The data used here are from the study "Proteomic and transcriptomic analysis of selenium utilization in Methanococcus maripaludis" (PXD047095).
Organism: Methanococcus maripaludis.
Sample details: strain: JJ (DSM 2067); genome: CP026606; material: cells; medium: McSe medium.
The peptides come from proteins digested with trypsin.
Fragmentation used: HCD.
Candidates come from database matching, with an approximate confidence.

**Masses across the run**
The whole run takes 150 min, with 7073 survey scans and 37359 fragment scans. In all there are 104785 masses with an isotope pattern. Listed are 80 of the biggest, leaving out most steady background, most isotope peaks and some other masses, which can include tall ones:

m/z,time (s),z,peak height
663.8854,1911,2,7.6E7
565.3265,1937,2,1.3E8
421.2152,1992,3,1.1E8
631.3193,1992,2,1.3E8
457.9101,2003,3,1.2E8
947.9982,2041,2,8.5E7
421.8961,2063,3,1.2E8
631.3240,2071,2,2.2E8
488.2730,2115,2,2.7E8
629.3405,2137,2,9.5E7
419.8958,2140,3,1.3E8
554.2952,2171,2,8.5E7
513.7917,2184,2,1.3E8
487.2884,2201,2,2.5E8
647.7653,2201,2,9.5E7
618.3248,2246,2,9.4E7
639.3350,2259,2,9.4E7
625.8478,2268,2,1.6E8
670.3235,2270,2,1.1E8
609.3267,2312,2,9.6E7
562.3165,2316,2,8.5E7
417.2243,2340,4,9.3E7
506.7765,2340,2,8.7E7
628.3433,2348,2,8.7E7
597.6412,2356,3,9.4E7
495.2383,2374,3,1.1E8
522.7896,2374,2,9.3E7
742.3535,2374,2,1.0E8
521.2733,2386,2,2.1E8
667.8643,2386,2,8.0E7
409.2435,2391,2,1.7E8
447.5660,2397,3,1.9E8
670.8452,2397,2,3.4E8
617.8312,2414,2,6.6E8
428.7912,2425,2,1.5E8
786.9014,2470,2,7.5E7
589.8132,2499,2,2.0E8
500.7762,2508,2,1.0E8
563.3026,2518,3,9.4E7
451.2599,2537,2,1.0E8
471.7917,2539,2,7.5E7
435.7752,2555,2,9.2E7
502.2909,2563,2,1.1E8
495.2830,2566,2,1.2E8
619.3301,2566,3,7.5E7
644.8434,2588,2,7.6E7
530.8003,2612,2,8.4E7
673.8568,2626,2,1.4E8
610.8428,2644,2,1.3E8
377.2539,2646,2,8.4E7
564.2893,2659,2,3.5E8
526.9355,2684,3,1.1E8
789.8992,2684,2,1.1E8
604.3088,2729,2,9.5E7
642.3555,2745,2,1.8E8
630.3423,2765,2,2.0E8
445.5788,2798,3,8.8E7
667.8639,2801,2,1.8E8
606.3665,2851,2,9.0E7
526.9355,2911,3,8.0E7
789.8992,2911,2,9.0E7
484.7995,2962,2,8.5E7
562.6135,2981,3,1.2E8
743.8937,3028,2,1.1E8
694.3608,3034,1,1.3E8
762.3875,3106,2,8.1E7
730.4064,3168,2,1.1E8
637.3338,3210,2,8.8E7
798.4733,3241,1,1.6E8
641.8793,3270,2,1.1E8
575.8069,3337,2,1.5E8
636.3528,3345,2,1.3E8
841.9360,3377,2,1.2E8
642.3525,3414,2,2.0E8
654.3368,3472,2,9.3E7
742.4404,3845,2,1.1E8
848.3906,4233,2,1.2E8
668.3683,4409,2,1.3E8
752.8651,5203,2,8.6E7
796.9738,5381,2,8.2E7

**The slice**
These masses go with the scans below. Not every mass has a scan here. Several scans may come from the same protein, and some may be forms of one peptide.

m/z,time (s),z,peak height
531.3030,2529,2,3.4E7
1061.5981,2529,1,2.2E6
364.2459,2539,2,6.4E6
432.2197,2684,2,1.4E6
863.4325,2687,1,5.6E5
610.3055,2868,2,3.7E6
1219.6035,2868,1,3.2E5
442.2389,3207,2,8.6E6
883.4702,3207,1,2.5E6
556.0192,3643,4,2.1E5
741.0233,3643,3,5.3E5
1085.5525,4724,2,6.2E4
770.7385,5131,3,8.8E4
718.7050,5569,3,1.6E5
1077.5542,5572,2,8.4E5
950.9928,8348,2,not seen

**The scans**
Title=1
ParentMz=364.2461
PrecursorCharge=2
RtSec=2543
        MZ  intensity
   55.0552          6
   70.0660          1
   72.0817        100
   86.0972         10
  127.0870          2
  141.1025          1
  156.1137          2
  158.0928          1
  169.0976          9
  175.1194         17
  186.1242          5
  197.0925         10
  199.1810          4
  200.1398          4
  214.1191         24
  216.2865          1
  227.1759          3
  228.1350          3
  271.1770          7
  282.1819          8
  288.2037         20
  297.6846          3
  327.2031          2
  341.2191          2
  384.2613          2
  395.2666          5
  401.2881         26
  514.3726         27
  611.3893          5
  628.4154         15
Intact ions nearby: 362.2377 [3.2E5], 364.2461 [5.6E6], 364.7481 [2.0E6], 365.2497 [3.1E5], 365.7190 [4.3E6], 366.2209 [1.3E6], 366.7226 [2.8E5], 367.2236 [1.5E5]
Best candidate: GLGVLIR, 0.60
From: D-glucuronyl C5-epimerase C-terminal domain-containing protein (HNP91_000644, A0A7J9PEH6), if the peptide is right
Peak annotations: 72.0817 immonium V | 401.2881 y3 | 288.2037 y2 | 175.1194 y1 | 86.0972 immonium L/I | 271.1770 y2-NH3 | 200.1398 a3 | 199.1810 int LI-CO | 227.1759 int LI | 228.1350 b3 | 327.2031 b4 | 384.2613 y3-NH3 | 158.0928 y1-NH3

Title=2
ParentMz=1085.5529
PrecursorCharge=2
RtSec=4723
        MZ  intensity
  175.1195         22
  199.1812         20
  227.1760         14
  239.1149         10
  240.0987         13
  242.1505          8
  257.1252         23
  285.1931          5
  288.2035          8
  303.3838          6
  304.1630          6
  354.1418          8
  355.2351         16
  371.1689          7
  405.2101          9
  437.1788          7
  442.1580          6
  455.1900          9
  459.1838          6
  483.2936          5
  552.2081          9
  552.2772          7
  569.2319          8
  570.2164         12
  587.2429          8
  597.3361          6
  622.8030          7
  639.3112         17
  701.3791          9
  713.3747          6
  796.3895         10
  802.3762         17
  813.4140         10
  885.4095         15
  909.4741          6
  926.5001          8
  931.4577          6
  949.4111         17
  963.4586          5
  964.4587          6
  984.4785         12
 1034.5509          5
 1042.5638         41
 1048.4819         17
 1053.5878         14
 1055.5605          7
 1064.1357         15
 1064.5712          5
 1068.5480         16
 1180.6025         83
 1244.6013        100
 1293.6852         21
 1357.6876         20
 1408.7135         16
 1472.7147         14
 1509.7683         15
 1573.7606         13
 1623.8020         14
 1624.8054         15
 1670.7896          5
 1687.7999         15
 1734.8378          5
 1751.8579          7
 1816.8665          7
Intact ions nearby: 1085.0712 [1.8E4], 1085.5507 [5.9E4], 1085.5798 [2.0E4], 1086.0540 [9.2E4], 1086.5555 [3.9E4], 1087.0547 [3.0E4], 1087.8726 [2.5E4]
Best candidate: LIQQNTDLPVVM(ox)YSFTER, 0.99
From: R-phenyllactate dehydratase activator (fldI_1, A0A2L1C919)
Peak annotations: 1244.6013 y10 | 1180.6025 y10-CH4SO | 257.1252 int QQ | 175.1195 y1 | 1293.6852 y11-CH4SO | 199.1812 a2 | 1357.6876 y11 | 639.3112 y5 | 949.4111 y7 | 802.3762 y6 | 1048.4819 y8 | 1408.7135 y12-CH4SO | 355.2351 b3 | 885.4095 y7-CH4SO | 1624.8054 y14-CH4SO M+1 | 1687.7999 y14 | 1509.7683 y13-CH4SO | 227.1760 b2 | 1623.8020 y14-CH4SO | 1472.7147 y12 | 1573.7606 y13 | 984.4785 y8-CH4SO | 813.4140 b7 | 796.3895 b7-NH3 | 405.2101 y3 | 242.1505 int IQ | 926.5001 b8 | 622.8030 y10++ | 552.2772 y4 | 1751.8579 y15-CH4SO | 371.1689 int QQN | 597.3361 b5 | 459.1838 int QNTD | 909.4741 b8-NH3 | 304.1630 y2 | 1670.7896 y14-NH3 | 963.4586 y16-H2O++ | 483.2936 b4

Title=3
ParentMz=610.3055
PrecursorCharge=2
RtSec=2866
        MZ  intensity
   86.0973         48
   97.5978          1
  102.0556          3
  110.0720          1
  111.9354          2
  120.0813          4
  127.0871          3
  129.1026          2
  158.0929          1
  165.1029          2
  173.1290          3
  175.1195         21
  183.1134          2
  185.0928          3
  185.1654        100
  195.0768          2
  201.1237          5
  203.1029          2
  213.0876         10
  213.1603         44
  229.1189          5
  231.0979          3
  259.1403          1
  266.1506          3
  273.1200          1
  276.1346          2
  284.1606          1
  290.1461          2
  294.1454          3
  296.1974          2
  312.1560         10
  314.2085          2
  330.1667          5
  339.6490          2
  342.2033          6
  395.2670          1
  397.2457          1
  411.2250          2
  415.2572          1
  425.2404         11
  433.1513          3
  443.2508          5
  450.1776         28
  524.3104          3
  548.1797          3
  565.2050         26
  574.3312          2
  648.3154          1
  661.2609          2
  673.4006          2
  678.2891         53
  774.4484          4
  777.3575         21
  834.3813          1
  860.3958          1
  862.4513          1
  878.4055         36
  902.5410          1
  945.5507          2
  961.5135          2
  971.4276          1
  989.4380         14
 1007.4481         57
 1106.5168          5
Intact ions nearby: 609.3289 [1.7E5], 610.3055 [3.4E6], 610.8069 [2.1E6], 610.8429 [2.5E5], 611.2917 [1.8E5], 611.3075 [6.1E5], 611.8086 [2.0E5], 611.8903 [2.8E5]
Best candidate: LVETVLDC(cam)DR, 0.99
From: O-phosphoseryl-tRNA(Sec) selenium transferase (spcS, A0A2L1CAA8)
Peak annotations: 185.1654 a2 | 1007.4481 y8 | 678.2891 y5 | 86.0973 immonium L/I | 213.1603 b2 | 878.4055 y7 | 450.1776 y3 | 565.2050 y4 | 175.1195 y1 | 777.3575 y6 | 989.4380 y8-H2O | 425.2404 b4-H2O | 312.1560 int VET-H2O | 213.0876 int ET-H2O | 342.2033 b3 | 229.1189 int VE | 443.2508 b4 | 201.1237 int TV | 1106.5168 y9 | 330.1667 int VET | 231.0979 int ET | 102.0556 immonium E | 524.3104 b5-H2O | 173.1290 int TV-CO | 548.1797 y4-NH3 | 433.1513 y3-NH3 | 314.2085 a3 | 661.2609 y5-NH3 | 203.1029 int ET-CO | 290.1461 y2 | 183.1134 int TV-H2O | 339.6490 y5++ | 860.3958 y7-H2O | 273.1200 y2-NH3 | 158.0929 y1-NH3 | 415.2572 a4

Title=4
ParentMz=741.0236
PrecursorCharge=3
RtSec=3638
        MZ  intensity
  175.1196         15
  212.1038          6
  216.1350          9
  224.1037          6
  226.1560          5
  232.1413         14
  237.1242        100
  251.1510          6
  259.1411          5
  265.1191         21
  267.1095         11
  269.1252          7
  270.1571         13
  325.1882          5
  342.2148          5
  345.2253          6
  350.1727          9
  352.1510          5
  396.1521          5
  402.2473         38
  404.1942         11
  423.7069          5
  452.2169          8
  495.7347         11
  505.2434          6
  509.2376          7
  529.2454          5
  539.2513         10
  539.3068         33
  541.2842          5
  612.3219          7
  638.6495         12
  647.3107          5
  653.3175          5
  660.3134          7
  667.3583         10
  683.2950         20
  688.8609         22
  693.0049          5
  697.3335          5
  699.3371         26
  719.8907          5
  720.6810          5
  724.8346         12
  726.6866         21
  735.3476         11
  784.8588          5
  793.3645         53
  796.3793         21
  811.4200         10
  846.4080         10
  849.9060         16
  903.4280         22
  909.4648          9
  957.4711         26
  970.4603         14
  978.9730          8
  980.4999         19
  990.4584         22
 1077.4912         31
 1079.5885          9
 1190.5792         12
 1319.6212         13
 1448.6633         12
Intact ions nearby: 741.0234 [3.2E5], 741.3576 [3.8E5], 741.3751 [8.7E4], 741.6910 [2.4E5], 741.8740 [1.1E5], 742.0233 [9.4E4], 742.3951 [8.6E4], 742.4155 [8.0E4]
Best candidate: TYSK(carb)IHEELSSGFC(cam)HGIGR, 0.90
From: O-phosphoseryl-tRNA(Sec) selenium transferase (spcS, A0A2L1CAA8)
Peak annotations: 237.1242 a2 | 793.3645 y14++ | 402.2473 y4 | 539.3068 y5 | 1077.4912 y10 | 699.3371 y6 | 990.4584 y9 | 903.4280 y8 | 265.1191 b2 | 849.9060 y15++ | 175.1196 y1 | 232.1413 y2 | 970.4603 y17-NH3++ | 1319.6212 y12 | 270.1571 y5++ | 1448.6633 y13 | 1190.5792 y11 | 724.8346 y13++ | 267.1095 int HE | 495.7347 y9++ | 735.3476 parent-NH3+++ | 846.4080 y7 | 539.2513 y10++ | 350.1727 y6++ | 452.2169 y8++ | 978.9730 y17++ | 509.2376 int IHEE | 660.3134 y12++ | 505.2434 b4-H2O | 345.2253 y3 | 251.1510 int IH | 423.7069 y7++ | 259.1411 int SK(carb) | 784.8588 y14-NH3++ | 352.1510 b3 | 396.1521 int HEE

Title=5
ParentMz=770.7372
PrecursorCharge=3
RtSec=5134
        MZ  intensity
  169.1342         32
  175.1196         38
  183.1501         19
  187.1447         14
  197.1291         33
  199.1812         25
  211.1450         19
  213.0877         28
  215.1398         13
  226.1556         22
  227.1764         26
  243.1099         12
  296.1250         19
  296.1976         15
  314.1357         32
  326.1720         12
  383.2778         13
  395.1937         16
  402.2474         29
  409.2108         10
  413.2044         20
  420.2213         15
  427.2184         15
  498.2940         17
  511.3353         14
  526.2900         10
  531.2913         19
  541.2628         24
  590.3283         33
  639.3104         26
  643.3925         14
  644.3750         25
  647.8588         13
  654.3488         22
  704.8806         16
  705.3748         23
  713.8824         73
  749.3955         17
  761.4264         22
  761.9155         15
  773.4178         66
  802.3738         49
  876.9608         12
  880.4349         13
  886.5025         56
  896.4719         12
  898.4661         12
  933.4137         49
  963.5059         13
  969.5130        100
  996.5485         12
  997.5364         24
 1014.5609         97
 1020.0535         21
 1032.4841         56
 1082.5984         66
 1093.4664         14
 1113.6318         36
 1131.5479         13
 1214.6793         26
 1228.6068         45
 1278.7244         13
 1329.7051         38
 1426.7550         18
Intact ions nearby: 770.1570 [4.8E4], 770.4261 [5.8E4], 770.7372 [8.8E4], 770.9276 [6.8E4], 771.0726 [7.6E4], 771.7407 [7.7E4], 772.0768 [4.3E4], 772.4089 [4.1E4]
Compared with scan 2, the neutral mass is about 140.10 Da heavier. Shared peaks include that scan's y1, y5 and y6.
Best candidate: RLIQQNTDLPVVMYSFTER, 0.99
From: R-phenyllactate dehydratase activator (fldI_1, A0A2L1C919)
Peak annotations: 969.5130 b8 | 1082.5984 b9 | 1032.4841 y8 | 802.3738 y6 | 933.4137 y7 | 1228.6068 y10 | 175.1196 y1 | 590.3283 b10++ | 639.3104 y5 | 296.1976 int PVV | 427.2184 int TDLP | 511.3353 b4 | 1131.5479 y9 | 1278.7244 b11 | 383.2778 b3 | 326.1720 int DLP

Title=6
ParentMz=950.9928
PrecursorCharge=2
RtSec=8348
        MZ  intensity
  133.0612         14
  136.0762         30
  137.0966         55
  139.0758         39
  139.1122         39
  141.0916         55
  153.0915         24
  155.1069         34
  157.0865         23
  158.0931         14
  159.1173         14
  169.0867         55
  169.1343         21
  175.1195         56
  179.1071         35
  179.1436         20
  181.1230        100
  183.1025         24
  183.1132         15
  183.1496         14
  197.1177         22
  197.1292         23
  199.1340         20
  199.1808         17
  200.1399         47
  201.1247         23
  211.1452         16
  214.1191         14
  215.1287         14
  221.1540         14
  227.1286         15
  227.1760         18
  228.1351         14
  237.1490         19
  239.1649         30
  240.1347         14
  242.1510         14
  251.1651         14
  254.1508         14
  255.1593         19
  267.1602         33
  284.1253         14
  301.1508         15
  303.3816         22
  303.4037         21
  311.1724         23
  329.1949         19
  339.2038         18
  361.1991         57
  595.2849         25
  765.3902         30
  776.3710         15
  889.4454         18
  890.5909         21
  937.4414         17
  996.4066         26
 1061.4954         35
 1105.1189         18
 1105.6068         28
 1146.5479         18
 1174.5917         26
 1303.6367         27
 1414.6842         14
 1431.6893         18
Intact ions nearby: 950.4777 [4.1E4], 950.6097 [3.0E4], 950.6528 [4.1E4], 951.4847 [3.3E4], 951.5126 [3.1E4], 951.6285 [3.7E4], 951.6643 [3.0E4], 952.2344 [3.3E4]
Best candidate: LGVSIQELGDIAATGDWR, 0.90
From: R-phenyllactate dehydratase activator (fldI_1, A0A2L1C919)
Peak annotations: 361.1991 y2 | 175.1195 y1 | 1061.4954 y10 | 1303.6367 y12 | 1174.5917 y11 | 339.2038 b4-H2O | 1431.6893 y13 | 889.4454 y8 | 776.3710 y7 | 158.0931 y1-NH3

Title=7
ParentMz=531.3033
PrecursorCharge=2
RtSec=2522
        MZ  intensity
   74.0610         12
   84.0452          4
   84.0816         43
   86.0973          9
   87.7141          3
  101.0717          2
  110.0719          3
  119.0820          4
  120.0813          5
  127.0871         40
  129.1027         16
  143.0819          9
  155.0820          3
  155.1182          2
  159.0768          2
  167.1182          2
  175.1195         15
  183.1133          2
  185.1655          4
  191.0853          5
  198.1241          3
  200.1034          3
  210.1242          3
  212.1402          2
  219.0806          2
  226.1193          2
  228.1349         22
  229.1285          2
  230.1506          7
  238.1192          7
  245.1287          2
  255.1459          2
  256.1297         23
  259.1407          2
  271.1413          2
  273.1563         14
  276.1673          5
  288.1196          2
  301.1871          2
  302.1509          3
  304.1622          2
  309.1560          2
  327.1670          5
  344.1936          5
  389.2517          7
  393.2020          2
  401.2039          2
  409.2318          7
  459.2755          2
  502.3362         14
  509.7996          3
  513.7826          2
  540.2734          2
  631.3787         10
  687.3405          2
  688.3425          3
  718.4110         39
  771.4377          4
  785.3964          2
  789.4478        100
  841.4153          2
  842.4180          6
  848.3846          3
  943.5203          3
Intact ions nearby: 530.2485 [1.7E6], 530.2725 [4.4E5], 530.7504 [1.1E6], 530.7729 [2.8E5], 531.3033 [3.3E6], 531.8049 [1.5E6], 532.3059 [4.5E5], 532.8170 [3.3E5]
Best candidate: TK(carb)ASELLTR, 0.85
From: R-phenyllactate dehydratase activator (fldI_1, A0A2L1C919)
Peak annotations: 789.4478 y7 | 718.4110 y6 | 256.1297 b2-NH3 | 175.1195 y1 | 273.1563 b2 | 502.3362 y4 | 74.0610 a1 | 631.3787 y5 | 86.0973 immonium L/I | 389.2517 y3 | 344.1936 b3 | 327.1670 b3-NH3 | 276.1673 y2 | 84.0452 immonium E-H2O | 771.4377 y7-H2O | 943.5203 y8-NH3 | 259.1407 y2-NH3 | 255.1459 b2-H2O | 288.1196 int ASE | 159.0768 int AS | 401.2039 int ASEL

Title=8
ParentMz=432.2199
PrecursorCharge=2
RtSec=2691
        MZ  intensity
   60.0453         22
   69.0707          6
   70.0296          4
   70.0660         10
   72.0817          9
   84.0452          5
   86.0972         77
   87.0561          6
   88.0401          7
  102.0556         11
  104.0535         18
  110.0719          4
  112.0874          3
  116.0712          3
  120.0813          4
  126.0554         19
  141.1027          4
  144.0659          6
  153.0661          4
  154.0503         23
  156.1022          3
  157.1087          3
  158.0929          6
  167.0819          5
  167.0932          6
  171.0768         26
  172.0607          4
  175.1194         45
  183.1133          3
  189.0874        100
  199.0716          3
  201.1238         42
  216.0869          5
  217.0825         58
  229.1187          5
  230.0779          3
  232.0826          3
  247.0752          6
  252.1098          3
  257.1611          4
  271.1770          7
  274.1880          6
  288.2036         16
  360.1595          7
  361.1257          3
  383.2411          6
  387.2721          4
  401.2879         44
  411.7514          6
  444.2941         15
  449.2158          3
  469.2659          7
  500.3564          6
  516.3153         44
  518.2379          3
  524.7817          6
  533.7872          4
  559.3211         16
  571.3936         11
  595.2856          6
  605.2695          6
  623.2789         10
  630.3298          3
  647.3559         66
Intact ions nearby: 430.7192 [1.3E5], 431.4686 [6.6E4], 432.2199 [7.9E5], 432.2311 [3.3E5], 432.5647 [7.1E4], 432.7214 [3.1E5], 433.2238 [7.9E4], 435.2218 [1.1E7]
Best candidate: SEMDILR, 0.99
From: Indole-3-glycerol phosphate synthase (trpC, A0A2L1CCX4)
Peak annotations: 189.0874 a2 | 86.0972 immonium L/I | 647.3559 y5 | 217.0825 b2 | 175.1194 y1 | 401.2879 y3 | 516.3153 y4 | 201.1238 int DI-CO | 60.0453 a1 | 104.0535 immonium M | 288.2036 y2 | 102.0556 immonium E | 88.0401 immonium D | 271.1770 y2-NH3 | 360.1595 int MDI | 247.0752 int MD | 158.0929 y1-NH3 | 229.1187 int DI | 84.0452 immonium E-H2O | 199.0716 b2-H2O | 112.0874 immonium R-NH3 | 157.1087 y1-H2O | 630.3298 y5-NH3
Probably co-isolated: RYESSIDGLVR, 3+, precursor 432.23. Ions: 274.1880 y2 | 387.2721 y3 | 444.2941 y4 | 449.2158 b3 | 559.3211 y5 | 623.2789 b5

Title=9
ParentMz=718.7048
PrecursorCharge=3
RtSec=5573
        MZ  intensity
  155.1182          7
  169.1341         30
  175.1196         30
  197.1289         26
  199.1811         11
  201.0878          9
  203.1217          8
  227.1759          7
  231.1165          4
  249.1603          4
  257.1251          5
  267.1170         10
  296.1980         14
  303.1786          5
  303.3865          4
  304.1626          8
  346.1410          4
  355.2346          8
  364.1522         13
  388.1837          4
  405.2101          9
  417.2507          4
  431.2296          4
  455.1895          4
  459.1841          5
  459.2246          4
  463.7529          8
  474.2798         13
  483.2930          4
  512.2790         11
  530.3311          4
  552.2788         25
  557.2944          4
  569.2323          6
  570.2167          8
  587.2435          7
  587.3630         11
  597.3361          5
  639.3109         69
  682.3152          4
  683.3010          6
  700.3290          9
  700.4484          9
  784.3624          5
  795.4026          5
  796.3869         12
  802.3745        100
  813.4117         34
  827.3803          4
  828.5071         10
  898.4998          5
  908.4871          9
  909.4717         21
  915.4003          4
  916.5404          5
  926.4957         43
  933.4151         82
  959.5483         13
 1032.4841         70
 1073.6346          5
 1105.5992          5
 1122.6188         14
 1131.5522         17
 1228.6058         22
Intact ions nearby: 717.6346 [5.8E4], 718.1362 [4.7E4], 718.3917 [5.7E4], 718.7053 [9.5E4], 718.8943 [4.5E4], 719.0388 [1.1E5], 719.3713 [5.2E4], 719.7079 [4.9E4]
Compared with scan 2, this peptide measures about 16.00 Da lighter. The peaks in common include scan 2's b7, b8, y1, y2, y3, y4, y5 and y6. Shifted by that mass: that scan's y7 to 933.4151, y8 to 1032.4841, y10 to 1228.6058.
Best candidate: LIQQNTDLPVVMYSFTER, 0.99
From: R-phenyllactate dehydratase activator (fldI_1, A0A2L1C919)
Peak annotations: 802.3745 y6 | 933.4151 y7 | 1032.4841 y8 | 639.3109 y5 | 926.4957 b8 | 813.4117 b7 | 169.1341 int PV-CO | 175.1196 y1 | 197.1289 int PV | 552.2788 y4 | 1228.6058 y10 | 909.4717 b8-NH3 | 1131.5522 y9 | 1122.6188 b10 | 296.1980 int PVV | 796.3869 b7-NH3 | 199.1811 a2 | 908.4871 b8-H2O | 405.2101 y3 | 355.2346 b3 | 203.1217 int VM-CO | 304.1626 y2 | 227.1759 b2 | 459.1841 int QNTD | 795.4026 b7-H2O | 784.3624 y6-H2O | 898.4998 a8 | 1105.5992 b10-NH3 | 257.1251 int QQ | 597.3361 b5 | 483.2930 b4 | 388.1837 y3-NH3 | 231.1165 int VM | 915.4003 y7-H2O

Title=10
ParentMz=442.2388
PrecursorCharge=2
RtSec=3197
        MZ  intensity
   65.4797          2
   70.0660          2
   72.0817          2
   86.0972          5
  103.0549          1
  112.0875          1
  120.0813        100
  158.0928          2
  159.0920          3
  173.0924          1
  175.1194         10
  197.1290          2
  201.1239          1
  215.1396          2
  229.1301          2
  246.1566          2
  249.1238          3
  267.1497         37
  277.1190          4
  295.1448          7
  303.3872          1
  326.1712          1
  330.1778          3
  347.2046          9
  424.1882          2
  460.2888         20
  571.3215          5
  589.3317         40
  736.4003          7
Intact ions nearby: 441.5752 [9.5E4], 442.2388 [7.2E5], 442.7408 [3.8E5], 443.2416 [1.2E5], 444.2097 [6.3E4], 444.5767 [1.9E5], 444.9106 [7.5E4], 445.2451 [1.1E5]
Best candidate: FFEITAR, 0.99
From: R-phenyllactate dehydratase activator (fldI_1, A0A2L1C919)
Peak annotations: 120.0813 immonium F | 589.3317 y5 | 267.1497 a2 | 460.2888 y4 | 175.1194 y1 | 347.2046 y3 | 295.1448 b2 | 736.4003 y6 | 571.3215 y5-H2O | 86.0972 immonium L/I | 277.1190 int FE | 330.1778 y3-NH3 | 249.1238 int FE-CO | 246.1566 y2 | 229.1301 y2-NH3 | 158.0928 y1-NH3 | 215.1396 int IT | 424.1882 b3 | 197.1290 int IT-H2O | 173.0924 int TA | 112.0875 immonium R-NH3

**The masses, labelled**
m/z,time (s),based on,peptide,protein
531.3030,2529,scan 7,TK(carb)ASELLTR,R-phenyllactate dehydratase activator (A0A2L1C919)
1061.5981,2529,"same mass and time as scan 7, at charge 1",TK(carb)ASELLTR,R-phenyllactate dehydratase activator (A0A2L1C919)
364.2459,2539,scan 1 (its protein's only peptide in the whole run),GLGVLIR (uncertain),"D-glucuronyl C5-epimerase C-terminal domain-containing protein (A0A7J9PEH6), if the peptide is right (rests on one peptide)"
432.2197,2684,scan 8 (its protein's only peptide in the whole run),SEMDILR,trpC (rests on one peptide)
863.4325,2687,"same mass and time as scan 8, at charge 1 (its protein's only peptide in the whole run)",SEMDILR,trpC (rests on one peptide)
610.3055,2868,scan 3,LVETVLDC(cam)DR,spcS
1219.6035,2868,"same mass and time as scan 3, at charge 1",LVETVLDC(cam)DR,spcS
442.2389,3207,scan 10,FFEITAR,R-phenyllactate dehydratase activator (A0A2L1C919)
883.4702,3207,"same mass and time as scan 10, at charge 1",FFEITAR,R-phenyllactate dehydratase activator (A0A2L1C919)
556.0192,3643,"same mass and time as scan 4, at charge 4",TYSK(carb)IHEELSSGFC(cam)HGIGR,spcS
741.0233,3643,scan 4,TYSK(carb)IHEELSSGFC(cam)HGIGR,spcS
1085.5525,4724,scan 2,LIQQNTDLPVVM(ox)YSFTER,R-phenyllactate dehydratase activator (A0A2L1C919)
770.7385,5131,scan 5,RLIQQNTDLPVVMYSFTER,R-phenyllactate dehydratase activator (A0A2L1C919)
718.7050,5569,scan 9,LIQQNTDLPVVMYSFTER,R-phenyllactate dehydratase activator (A0A2L1C919)
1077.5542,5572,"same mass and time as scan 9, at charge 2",LIQQNTDLPVVMYSFTER,R-phenyllactate dehydratase activator (A0A2L1C919)
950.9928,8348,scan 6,LGVSIQELGDIAATGDWR,R-phenyllactate dehydratase activator (A0A2L1C919)

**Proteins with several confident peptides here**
- Scans 2, 5, 6, 7, 9 and 10: 5 peptides of R-phenyllactate dehydratase activator (fldI_1, A0A2L1C919). These scans cover residues 101-128, 284-290 and 292-309 of its 414 residues.
- Scans 3 and 4: 2 peptides of O-phosphoseryl-tRNA(Sec) selenium transferase (spcS, A0A2L1CAA8). These scans cover residues 76-94 and 182-191 of its 436 residues.